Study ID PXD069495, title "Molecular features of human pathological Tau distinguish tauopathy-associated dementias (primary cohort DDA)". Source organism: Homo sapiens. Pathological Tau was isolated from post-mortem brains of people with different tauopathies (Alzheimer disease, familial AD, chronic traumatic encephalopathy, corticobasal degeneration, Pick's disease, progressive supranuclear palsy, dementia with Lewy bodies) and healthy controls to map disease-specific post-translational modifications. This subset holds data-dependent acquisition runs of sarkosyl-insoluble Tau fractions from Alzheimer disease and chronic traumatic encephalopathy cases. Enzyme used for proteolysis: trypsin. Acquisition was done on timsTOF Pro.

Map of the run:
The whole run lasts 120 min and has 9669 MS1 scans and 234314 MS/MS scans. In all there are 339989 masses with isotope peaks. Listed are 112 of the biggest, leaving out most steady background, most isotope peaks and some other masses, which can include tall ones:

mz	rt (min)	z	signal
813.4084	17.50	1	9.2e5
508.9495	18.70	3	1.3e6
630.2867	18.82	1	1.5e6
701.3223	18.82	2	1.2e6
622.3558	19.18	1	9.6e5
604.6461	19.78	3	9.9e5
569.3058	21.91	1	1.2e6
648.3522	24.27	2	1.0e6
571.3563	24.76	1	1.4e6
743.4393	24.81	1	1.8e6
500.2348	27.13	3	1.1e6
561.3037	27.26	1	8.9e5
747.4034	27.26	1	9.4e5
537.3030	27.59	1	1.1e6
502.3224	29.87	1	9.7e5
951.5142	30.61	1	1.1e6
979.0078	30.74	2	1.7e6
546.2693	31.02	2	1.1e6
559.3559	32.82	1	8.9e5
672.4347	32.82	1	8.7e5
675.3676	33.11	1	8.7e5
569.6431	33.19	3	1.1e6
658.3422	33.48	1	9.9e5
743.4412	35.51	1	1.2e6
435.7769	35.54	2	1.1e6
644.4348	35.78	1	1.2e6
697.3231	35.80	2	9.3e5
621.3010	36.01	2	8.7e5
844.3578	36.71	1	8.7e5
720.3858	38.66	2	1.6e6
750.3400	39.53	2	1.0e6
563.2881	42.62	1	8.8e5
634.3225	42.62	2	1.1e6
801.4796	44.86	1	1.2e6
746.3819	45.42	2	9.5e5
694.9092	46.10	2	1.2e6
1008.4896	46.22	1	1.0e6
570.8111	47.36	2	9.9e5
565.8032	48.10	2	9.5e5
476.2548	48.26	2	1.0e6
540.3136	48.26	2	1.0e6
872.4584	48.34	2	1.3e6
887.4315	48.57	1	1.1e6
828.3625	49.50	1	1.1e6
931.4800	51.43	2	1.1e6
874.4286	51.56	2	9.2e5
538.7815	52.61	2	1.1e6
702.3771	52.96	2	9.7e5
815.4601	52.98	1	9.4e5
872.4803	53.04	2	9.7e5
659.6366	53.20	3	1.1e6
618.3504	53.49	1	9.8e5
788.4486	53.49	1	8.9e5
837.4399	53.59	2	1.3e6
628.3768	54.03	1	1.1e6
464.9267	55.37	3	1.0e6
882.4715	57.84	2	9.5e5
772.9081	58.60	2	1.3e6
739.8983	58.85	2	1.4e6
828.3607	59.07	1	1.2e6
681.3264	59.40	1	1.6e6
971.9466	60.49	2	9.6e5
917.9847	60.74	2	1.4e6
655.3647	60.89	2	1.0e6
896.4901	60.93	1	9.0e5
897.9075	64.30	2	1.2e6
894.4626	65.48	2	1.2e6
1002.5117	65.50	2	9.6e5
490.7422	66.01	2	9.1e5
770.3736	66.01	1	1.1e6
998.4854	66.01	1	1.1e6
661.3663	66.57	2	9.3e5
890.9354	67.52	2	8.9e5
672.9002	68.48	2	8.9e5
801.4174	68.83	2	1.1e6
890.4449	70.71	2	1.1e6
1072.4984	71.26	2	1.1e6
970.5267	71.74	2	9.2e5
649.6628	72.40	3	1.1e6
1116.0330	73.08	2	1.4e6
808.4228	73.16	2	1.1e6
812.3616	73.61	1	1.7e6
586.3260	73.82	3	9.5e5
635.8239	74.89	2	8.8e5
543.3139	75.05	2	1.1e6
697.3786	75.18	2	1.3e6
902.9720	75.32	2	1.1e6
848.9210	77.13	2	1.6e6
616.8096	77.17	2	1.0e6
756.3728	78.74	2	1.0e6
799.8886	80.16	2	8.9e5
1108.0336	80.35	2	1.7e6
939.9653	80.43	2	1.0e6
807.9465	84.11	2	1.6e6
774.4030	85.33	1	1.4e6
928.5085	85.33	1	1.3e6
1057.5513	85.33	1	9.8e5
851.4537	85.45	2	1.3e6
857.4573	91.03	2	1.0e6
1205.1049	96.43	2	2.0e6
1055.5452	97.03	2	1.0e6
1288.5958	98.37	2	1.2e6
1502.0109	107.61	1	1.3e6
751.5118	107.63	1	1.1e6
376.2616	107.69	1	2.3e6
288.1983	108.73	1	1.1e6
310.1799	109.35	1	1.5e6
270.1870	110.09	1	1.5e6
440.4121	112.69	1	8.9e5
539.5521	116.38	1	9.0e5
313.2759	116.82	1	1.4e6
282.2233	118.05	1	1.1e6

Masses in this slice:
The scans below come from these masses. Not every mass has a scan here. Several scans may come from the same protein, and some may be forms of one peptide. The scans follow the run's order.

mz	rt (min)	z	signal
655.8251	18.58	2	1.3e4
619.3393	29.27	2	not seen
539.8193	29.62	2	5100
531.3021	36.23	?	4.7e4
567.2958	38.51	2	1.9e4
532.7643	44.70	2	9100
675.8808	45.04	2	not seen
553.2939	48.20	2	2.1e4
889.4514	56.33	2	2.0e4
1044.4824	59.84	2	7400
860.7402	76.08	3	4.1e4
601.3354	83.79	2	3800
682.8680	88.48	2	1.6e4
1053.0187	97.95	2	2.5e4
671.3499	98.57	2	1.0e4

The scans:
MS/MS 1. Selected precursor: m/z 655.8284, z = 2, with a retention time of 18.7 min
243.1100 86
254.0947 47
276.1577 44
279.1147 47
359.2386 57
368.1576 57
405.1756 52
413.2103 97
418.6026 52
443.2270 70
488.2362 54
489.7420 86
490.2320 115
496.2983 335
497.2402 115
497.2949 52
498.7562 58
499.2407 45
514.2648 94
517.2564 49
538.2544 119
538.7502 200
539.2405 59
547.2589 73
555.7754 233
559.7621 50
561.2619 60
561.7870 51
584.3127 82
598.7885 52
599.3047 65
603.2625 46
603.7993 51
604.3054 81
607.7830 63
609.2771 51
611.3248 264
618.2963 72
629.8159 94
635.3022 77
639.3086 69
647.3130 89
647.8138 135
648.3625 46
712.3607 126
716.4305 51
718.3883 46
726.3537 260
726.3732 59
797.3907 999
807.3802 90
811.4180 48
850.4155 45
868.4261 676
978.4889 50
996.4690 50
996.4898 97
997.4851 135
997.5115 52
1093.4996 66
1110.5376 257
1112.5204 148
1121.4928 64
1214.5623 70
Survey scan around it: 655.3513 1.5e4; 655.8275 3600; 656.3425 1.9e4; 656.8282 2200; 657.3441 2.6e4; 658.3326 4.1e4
Assignments: 359.24 y3 +ALR, 496.30 y4 +H, 611.32 y5 +D, 726.35 y6 +D, 797.39 y7 +A, 868.43 y8 +A, 996.49 y9 +Q, 498.76 y9 2+, 1110.54 y10 +N, 555.78 y10 2+, 443.23 b4, 514.26 b5 +A, 850.42 y8-H2O, 978.49 y9-H2O, 489.74 y9-H2O 2+, 490.23 y9-NH3 2+, 1093.50 y10-NH3, 547.26 y10-NH3 2+, 603.80 y11-NH3 2+, 497.24 b5-NH3, 559.76 b11-H2O 2+, 647.31 precursor-NH3 2+, 243.11 int. NQ, 647.81 precursor-NH3 2+ isotope
Shortlist:
- SLNQAADDHALR - 0.99
Source protein: Dual specificity calcium/calmodulin-dependent 3',5'-cyclic nucleotide phosphodiesterase 1B (PDE1B, Q01064)

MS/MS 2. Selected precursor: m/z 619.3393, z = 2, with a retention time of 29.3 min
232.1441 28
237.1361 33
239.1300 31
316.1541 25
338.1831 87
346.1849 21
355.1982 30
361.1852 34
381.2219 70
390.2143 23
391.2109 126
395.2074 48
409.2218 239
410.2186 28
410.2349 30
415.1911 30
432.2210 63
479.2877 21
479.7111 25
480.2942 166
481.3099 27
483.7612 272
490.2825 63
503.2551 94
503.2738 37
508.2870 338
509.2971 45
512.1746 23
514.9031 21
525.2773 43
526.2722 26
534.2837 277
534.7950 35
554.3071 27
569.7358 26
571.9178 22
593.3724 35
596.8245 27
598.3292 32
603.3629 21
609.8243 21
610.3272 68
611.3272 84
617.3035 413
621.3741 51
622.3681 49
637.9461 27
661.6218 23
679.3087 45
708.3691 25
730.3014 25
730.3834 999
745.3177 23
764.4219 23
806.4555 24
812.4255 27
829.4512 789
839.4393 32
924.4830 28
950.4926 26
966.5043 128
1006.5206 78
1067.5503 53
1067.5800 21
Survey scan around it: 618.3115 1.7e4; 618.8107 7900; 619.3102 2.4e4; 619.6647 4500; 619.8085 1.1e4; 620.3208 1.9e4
Assignments: 232.14 y2 +GR, 361.19 y3 +E, 432.22 y4 +A, 503.26 y5 +A, 617.30 y6 +N, 730.38 y7 +L, 829.45 y8 +V, 966.50 y9 +H, 483.76 y9 2+, 1067.55 y10 +T, 534.28 y10 2+, 409.22 b4, 508.29 b5 +V, 621.37 b6 +L, 806.46 b8 +NA, 1006.52 b10 +AE, 415.19 y4-NH3, 812.43 y8-NH3, 525.28 y10-H2O 2+, 391.21 b4-H2O, 490.28 b5-H2O, 603.36 b6-H2O, 381.22 a4, 480.29 a5, 610.33 precursor-H2O 2+, 237.14 int. HV, 338.18 int. THV
Shortlist:
- GITHVLNAAEGR - 0.99
Source protein: Dual specificity protein phosphatase 3 (DUSP3, P51452)

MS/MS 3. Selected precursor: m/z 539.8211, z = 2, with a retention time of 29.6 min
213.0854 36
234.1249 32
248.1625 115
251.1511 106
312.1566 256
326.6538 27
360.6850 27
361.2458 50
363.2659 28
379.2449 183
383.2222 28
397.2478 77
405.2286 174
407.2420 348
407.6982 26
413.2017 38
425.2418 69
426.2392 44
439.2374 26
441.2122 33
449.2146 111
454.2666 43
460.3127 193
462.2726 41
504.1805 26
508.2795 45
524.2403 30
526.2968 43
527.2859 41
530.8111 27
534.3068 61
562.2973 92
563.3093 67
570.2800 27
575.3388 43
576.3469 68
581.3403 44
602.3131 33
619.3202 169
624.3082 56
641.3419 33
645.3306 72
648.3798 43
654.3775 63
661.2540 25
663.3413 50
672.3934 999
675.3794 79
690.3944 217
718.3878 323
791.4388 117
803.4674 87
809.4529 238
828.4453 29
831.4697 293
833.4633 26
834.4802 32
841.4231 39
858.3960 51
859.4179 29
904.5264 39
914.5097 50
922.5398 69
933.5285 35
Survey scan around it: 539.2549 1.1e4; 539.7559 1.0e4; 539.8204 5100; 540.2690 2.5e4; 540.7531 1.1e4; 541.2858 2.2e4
Assignments: 248.16 y2 +TK, 361.25 y3 +I, 460.31 y4 +V, 575.34 y5 +D, 672.39 y6 +P, 809.45 y7 +H, 405.23 y7 2+, 922.54 y8 +L, 407.24 b4, 619.32 b6 +PD, 718.39 b7 +V, 831.47 b8 +I, 654.38 y6-H2O, 791.44 y7-H2O, 904.53 y8-H2O, 914.51 b9-H2O, 379.24 a4, 690.39 a7, 530.81 precursor-H2O 2+, 213.09 int. PD, 251.15 int. LH, 312.16 int. PDV, 425.24 int. PDVI, 449.21 int. HPDV
Shortlist:
- GVLHPDVITK - 0.99
Source protein: Phenylalanine--tRNA ligase beta subunit (FARSB, Q9NSD9)

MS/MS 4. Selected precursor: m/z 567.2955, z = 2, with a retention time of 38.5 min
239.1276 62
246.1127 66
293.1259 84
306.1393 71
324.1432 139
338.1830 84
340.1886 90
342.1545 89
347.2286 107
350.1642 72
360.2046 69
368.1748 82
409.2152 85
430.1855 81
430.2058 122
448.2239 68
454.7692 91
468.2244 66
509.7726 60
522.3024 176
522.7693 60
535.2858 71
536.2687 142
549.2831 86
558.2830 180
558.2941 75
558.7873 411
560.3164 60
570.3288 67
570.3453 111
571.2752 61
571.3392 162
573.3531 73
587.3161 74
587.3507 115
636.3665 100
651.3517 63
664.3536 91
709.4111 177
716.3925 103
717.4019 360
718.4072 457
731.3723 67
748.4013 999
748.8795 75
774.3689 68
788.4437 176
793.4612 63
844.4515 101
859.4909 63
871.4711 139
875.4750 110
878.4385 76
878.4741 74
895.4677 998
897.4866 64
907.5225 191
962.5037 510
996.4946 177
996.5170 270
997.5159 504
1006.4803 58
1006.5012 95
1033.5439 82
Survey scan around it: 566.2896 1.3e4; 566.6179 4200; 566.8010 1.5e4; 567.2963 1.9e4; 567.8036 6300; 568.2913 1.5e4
Assignments: 338.18 y2 +YR, 409.22 y3 +A, 522.30 y4 +L, 651.35 y5 +E, 748.40 y6 +P, 895.47 y7 +F, 996.52 y8 +T, 731.37 y6-NH3, 878.44 y7-NH3, 368.17 b3-H2O, 558.28 precursor-H2O 2+, 340.19 int. PEL
Shortlist:
- HTFPELAYR - 0.99
Source protein: Phenylalanine--tRNA ligase beta subunit (FARSB, Q9NSD9)

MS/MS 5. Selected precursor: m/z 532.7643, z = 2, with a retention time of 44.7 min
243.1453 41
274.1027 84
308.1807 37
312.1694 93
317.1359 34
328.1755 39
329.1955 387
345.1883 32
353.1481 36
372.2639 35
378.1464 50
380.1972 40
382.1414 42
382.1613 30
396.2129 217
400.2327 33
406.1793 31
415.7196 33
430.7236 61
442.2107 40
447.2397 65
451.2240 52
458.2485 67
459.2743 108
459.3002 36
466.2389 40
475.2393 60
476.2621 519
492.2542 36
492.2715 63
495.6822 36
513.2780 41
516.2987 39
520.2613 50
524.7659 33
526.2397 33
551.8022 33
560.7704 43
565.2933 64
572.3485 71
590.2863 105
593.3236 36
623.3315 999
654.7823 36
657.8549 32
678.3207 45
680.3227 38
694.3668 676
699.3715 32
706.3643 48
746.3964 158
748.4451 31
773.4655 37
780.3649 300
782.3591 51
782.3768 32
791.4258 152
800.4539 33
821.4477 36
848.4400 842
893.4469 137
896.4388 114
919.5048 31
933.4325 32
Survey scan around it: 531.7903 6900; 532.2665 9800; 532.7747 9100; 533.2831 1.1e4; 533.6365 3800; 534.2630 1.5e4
Assignments: 329.20 y3 +PGR, 476.26 y4 +F, 623.33 y5 +F, 312.17 y5 2+, 694.37 y6 +A, 791.43 y7 +P, 396.21 y7 2+, 848.44 y8 +G, 274.10 b3 +SEG, 458.25 y4-H2O, 353.15 b4-H2O
Shortlist:
- SEGPAFFPGR - 0.99
Source protein: Phenylalanine--tRNA ligase beta subunit (FARSB, Q9NSD9)

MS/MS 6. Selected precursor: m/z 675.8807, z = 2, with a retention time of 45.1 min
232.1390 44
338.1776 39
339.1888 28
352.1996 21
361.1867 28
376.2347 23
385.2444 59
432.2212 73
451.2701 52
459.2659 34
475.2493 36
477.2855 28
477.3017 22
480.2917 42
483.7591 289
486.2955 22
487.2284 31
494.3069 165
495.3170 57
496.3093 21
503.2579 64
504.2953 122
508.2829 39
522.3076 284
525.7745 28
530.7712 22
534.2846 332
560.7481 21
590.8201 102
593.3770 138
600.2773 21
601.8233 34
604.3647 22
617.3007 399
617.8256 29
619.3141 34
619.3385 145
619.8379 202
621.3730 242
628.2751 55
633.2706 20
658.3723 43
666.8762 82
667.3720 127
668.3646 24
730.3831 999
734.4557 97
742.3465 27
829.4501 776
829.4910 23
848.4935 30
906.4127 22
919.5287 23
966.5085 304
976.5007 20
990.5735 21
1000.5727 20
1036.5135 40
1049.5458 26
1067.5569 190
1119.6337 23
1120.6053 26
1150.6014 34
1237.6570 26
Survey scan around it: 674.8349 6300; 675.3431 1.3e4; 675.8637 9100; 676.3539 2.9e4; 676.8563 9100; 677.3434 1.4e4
Against scan 2, the neutral mass is about 113.08 Da heavier. The peaks in common include scan 2's y5, y6, y7, y8, y9, y9 2+, y10 and y10 2+. Moved by the same mass: that scan's b4 to 522.31 (b5 here), b5 to 621.37 (b6 here), b6 to 734.46 (b7 here), b8 to 919.53 (b9 here).
Assignments: 232.14 y2 +GR, 361.19 y3 +E, 432.22 y4 +A, 503.26 y5 +A, 617.30 y6 +N, 730.38 y7 +L, 829.45 y8 +V, 966.51 y9 +H, 483.76 y9 2+, 1067.56 y10 +T, 534.28 y10 2+, 590.82 y11 2+ +I, 1237.66 y12 +G, 619.34 y12 2+, 385.24 b4, 522.31 b5 +H, 621.37 b6 +V, 734.46 b7 +L, 848.49 b8 +N, 919.53 b9 +A, 990.57 b10 +A, 1119.63 b11 +E, 600.28 y6-NH3, 475.25 y9-NH3 2+, 1049.55 y10-H2O, 525.77 y10-NH3 2+, 504.30 b5-H2O, 451.27 b9-H2O 2+, 494.31 a5, 593.38 a6, 666.88 precursor-H2O 2+, 667.37 precursor-NH3 2+, 352.20 int. ITH, 619.84 y12 2+ isotope
Shortlist:
- LGITHVLNAAEGR - 0.99
Source protein: Dual specificity protein phosphatase 3 (DUSP3, P51452)

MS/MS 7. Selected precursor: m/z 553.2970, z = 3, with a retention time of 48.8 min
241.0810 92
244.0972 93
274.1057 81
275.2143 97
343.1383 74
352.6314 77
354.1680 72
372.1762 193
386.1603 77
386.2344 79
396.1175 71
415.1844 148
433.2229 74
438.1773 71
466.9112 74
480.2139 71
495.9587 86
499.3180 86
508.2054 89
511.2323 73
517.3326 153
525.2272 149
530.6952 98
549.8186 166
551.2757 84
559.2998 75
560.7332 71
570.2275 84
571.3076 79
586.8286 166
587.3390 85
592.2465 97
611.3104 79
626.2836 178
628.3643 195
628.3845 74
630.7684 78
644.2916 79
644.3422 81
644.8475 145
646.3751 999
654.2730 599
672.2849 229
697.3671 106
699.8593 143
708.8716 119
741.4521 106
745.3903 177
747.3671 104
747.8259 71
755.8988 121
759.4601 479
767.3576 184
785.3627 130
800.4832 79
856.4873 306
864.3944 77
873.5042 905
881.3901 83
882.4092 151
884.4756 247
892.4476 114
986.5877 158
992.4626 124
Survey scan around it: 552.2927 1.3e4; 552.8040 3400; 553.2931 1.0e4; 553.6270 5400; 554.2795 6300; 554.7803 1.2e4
Assignments: 517.33 y4, 646.38 y5 +E, 759.46 y6 +I, 873.50 y7 +N, 986.59 y8 +I, 586.83 y10 2+ +GE, 644.34 y11 2+ +N[+0.9840], 708.87 y12 2+ +E, 672.28 b6, 785.36 b7 +I, 499.32 y4-H2O, 628.36 y5-H2O, 741.45 y6-H2O, 699.86 y12-H2O 2+, 354.17 b3-NH3, 525.23 b5-H2O, 654.27 b6-H2O, 767.36 b7-H2O, 881.39 b8-H2O, 644.29 a6, 372.18 int. IEE, 415.18 int. LEN[+0.9840]G
Shortlist:
- QLEN[+0.9840]GEINIEELKK - 0.98
Source protein: Dual specificity calcium/calmodulin-dependent 3',5'-cyclic nucleotide phosphodiesterase 1B (PDE1B, Q01064)

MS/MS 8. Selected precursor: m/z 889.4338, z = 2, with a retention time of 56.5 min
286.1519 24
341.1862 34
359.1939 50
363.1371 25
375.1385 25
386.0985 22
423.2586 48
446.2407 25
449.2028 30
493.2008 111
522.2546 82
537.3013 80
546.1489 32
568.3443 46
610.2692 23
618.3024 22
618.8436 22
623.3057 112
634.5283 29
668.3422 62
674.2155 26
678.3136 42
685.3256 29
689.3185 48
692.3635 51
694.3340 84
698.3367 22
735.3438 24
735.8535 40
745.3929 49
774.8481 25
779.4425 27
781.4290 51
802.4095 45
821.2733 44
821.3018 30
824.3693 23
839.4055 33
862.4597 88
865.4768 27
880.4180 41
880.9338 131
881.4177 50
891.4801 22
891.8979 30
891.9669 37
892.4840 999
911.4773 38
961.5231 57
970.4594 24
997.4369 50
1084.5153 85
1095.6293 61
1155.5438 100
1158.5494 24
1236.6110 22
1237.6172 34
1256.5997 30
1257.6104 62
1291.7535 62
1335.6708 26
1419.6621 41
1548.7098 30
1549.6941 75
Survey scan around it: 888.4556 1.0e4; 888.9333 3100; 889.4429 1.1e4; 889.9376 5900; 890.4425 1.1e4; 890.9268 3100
Assignments: 423.26 y3 +IYK, 537.30 y4 +N, 668.34 y5 +M, 781.43 y6 +L, 1084.52 y8 +C[+71.0371]E, 1155.54 y9 +A, 1256.60 y10 +T, 1419.66 y11 +Y, 1548.71 y12 +E, 774.85 y12 2+, 359.19 b3 +TKE, 522.25 b4 +Y, 623.31 b5 +T, 694.33 b6 +A, 997.44 b8 +C[+71.0371]E, 678.31 b11 2+ +LMN, 341.19 b3-H2O, 880.42 precursor-H2O 2+
Shortlist:
- TKEYTAC[+71.0371]ELMNIYK - 0.99
Source protein: Phenylalanine--tRNA ligase beta subunit (FARSB, Q9NSD9)

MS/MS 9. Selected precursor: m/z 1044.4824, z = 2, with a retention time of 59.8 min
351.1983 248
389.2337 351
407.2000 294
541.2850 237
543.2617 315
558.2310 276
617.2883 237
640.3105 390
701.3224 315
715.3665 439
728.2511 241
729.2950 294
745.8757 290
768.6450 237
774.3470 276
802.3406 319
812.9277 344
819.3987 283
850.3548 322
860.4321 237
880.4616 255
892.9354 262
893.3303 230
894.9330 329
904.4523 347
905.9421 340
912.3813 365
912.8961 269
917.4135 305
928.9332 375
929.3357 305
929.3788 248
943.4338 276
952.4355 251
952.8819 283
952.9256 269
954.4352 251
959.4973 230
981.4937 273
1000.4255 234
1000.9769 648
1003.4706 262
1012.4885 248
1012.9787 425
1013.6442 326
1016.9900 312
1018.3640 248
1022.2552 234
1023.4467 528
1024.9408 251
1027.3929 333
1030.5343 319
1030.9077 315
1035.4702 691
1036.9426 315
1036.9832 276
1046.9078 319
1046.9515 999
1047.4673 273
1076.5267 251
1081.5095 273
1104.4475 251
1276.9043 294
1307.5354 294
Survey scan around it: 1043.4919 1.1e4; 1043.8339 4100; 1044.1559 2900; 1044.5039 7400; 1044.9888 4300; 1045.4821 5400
Assignments: 389.23 y3 +ELK, 952.44 y16 2+, 1000.98 y17 2+ +P, 558.23 b5, 929.38 b8 +LEE, 943.43 y16-H2O 2+, 1035.47 precursor-H2O 2+
Shortlist:
- SPPEM[+15.9949]LEESDC[+71.0371]PSPLELK - 0.90
Source protein: Dual specificity calcium/calmodulin-dependent 3',5'-cyclic nucleotide phosphodiesterase 1B (PDE1B, Q01064)

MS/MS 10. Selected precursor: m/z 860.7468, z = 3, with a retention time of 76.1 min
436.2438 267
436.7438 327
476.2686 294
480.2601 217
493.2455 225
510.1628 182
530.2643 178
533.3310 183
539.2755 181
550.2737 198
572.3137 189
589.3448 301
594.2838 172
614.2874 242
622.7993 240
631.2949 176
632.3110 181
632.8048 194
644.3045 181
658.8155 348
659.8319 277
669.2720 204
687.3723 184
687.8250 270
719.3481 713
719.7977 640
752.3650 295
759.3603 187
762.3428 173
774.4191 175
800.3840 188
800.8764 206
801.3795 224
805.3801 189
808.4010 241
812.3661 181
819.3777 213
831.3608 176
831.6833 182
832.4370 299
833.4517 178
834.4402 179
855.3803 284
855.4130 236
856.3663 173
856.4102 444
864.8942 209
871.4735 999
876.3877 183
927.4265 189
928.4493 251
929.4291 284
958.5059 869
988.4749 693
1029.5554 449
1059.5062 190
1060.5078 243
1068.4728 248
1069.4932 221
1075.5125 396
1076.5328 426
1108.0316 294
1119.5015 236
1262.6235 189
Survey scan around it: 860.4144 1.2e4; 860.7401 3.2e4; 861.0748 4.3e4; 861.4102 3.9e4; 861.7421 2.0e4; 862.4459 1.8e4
Assignments: 589.34 y5, 774.42 y7 +NA, 871.47 y8 +P, 436.24 y8 2+, 958.51 y9 +S, 1029.56 y10 +A, 929.43 b8, 719.80 b12 2+, 855.38 b15 2+ +IAS, 572.31 y5-NH3, 812.37 b7-H2O, 510.16 int. C[+71.0371]GYD
Shortlist:
- EGLHYTEVC[+71.0371]GYDIASPNAGPLFR - 0.90
Source protein: Tripeptidyl-peptidase 2 (TPP2, P29144)
Probably mixed in: YTEHSTVGLAQQWDQLDQLGMR (3+), giving 719.35 y6, 832.44 y7, 988.47 b9, 1059.51 b10, 1075.51 y9

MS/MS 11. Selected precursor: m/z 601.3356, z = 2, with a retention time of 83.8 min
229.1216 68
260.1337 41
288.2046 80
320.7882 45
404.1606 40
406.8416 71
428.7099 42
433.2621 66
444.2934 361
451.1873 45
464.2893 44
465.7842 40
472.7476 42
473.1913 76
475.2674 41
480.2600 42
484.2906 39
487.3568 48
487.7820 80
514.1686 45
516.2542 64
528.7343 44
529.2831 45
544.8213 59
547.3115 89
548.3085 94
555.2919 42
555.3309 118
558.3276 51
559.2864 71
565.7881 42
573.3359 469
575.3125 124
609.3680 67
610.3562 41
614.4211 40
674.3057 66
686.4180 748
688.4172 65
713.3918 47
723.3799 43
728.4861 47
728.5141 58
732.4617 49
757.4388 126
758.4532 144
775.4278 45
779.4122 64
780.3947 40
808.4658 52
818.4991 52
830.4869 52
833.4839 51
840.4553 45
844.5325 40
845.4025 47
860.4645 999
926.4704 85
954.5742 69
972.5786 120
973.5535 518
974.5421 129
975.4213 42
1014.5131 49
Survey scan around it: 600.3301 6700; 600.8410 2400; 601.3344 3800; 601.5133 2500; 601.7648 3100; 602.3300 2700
Assignments: 444.29 y4, 573.34 y5 +E, 686.42 y6 +L, 860.46 y7 +C[+71.0371], 973.55 y8 +L, 229.12 b2 +DL, 516.25 b4 +LC[+71.0371], 555.33 y5-H2O
Shortlist:
- DLLC[+71.0371]LEGLVR - 0.99
Source protein: Phenylalanine--tRNA ligase beta subunit (FARSB, Q9NSD9)

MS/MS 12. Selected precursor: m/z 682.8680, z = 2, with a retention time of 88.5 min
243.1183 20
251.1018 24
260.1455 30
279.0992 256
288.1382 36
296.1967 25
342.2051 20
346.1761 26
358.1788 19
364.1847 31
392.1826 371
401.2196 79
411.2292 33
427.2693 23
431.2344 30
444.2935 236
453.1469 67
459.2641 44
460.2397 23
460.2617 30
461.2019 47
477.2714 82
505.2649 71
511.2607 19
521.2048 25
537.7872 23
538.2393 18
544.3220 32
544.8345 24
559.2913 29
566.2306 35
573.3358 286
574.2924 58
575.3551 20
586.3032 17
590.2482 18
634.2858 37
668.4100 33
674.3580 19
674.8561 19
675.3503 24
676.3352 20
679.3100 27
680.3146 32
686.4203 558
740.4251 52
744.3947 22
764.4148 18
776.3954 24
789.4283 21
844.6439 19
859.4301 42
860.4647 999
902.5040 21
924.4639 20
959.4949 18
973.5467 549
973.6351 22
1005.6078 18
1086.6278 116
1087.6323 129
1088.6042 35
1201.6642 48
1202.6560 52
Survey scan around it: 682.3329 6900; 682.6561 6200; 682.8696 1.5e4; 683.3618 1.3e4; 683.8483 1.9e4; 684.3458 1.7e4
Against scan 11, the neutral mass is about 163.06 Da heavier. The peaks in common include that scan's y4, y5, y6, y7 and y8. Shifted by that mass: scan 11's b2 to 392.18 (b3 here), b4 to 679.31 (b5 here).
Assignments: 444.29 y4, 573.34 y5 +E, 686.42 y6 +L, 860.46 y7 +C[+71.0371], 973.55 y8 +L, 1086.63 y9 +L, 1201.66 y10 +D, 279.10 b2 +YD, 392.18 b3 +L, 505.26 b4 +L, 679.31 b5 +C[+71.0371], 427.27 y4-NH3, 668.41 y6-H2O, 251.10 a2, 364.18 a3, 477.27 a4, 674.36 precursor-NH3 2+, 288.14 int. LC[+71.0371], 342.21 int. DLL, 401.22 int. LLC[+71.0371], 674.86 precursor-NH3 2+ isotope, 1087.63 y9 isotope
Shortlist:
- YDLLC[+71.0371]LEGLVR - 0.99
Source protein: Phenylalanine--tRNA ligase beta subunit (FARSB, Q9NSD9)

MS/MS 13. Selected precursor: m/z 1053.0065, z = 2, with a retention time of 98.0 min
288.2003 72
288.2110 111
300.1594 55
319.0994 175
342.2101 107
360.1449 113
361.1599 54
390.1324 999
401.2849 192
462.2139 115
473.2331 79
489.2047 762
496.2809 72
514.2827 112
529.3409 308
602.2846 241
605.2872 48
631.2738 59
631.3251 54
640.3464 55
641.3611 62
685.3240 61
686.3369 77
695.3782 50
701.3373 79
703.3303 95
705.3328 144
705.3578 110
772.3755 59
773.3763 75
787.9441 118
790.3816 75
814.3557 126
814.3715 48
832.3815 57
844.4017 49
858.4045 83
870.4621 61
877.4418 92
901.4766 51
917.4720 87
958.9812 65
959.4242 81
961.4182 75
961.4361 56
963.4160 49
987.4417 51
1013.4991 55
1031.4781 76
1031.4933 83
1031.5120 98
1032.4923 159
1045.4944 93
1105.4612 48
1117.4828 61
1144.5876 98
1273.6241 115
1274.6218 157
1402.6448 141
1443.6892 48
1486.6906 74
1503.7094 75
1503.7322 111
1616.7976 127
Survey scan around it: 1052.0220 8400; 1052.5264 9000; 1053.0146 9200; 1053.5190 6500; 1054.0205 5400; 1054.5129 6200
Assignments: 288.20 y2 +LR, 401.28 y3 +L, 529.34 y4 +Q, 1031.49 y8, 1144.59 y9 +L, 1273.62 y10 +E, 1402.64 y11 +E, 1503.71 y12 +T, 1616.80 y13 +L, 319.10 b2 +[+42.0106]-M[+15.9949]E, 390.13 b3 +A, 489.20 b4 +V, 602.28 b5 +L, 703.33 b6 +T, 832.38 b7 +E, 961.42 b8 +E, 641.36 y5-NH3, 1013.50 y8-H2O, 1486.69 y12-NH3, 685.32 b6-H2O, 814.37 b7-H2O, 1274.62 y10 isotope
Shortlist:
- [+42.0106]-M[+15.9949]EAVLTEELDEEEQLLR - 0.99
Source protein: Deubiquitinase OTUD6B (OTUD6B, Q8N6M0)

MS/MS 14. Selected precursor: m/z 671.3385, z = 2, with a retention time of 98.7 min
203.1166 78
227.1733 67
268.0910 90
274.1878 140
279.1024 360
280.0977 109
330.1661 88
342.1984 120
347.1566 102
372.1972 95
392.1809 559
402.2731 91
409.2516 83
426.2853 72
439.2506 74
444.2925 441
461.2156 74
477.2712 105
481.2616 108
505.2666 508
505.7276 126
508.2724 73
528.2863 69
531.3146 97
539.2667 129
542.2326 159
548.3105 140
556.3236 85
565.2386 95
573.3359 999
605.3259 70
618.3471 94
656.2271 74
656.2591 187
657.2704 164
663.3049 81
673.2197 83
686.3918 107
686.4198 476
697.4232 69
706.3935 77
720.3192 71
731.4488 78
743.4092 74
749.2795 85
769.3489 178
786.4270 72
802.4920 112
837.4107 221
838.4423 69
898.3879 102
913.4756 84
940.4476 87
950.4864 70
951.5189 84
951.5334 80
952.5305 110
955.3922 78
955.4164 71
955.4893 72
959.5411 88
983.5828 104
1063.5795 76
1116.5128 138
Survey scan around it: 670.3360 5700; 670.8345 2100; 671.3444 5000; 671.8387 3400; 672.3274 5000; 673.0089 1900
Against scan 12, the neutral mass is about 23.06 Da lighter. The peaks in common include scan 12's b3, b4, y4, y5 and y6. Moved by the same mass: that scan's b5 to 656.26, y7 to 837.41, y8 to 950.49, y9 to 1063.58.
Assignments: 274.19 y2 +VR, 444.29 y4 +GL, 573.34 y5 +E, 686.42 y6 +L, 837.41 y7 +C[+47.9847], 950.49 y8 +L, 1063.58 y9 +L, 392.18 b3 +YDL, 505.27 b4 +L, 656.26 b5 +C[+47.9847], 769.35 b6 +L, 898.39 b7 +E, 955.42 b8 +G, 426.29 y4-H2O, 477.27 a4, 227.17 int. LL
Shortlist:
- YDLLC[+47.9847]LEGLVR - 0.90
Source protein: Phenylalanine--tRNA ligase beta subunit (FARSB, Q9NSD9)

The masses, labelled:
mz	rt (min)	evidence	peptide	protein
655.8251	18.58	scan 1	SLNQAADDHALR	PDE1B
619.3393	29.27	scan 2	GITHVLNAAEGR	DUSP3
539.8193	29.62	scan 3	GVLHPDVITK	FARSB
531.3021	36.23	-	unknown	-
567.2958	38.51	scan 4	HTFPELAYR	FARSB
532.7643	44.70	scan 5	SEGPAFFPGR	FARSB
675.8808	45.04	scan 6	LGITHVLNAAEGR	DUSP3
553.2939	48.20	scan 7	QLEN[+0.9840]GEINIEELKK	PDE1B
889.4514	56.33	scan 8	TKEYTAC[+71.0371]ELMNIYK	FARSB
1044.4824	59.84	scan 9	SPPEM[+15.9949]LEESDC[+71.0371]PSPLELK	PDE1B
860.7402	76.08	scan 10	EGLHYTEVC[+71.0371]GYDIASPNAGPLFR	TPP2
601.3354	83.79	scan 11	DLLC[+71.0371]LEGLVR	FARSB
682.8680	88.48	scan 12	YDLLC[+71.0371]LEGLVR	FARSB
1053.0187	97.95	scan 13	[+42.0106]-M[+15.9949]EAVLTEELDEEEQLLR	OTUD6B
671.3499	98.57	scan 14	YDLLC[+47.9847]LEGLVR	FARSB

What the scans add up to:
- Scans 1, 7 and 9: 3 peptides of Dual specificity calcium/calmodulin-dependent 3',5'-cyclic nucleotide phosphodiesterase 1B (PDE1B, Q01064). These scans cover residues 7-24, 45-58 and 170-181 of its 536 residues.
- Scans 2 and 6: 2 peptides of Dual specificity protein phosphatase 3 (DUSP3, P51452). These scans cover residues 54-66 of its 185 residues.
- Scans 3, 4, 5, 8, 11, 12 and 14: 6 peptides of Phenylalanine--tRNA ligase beta subunit (FARSB, Q9NSD9). These scans cover residues 72-82, 189-202, 297-305, 538-547 and 562-571 of its 589 residues.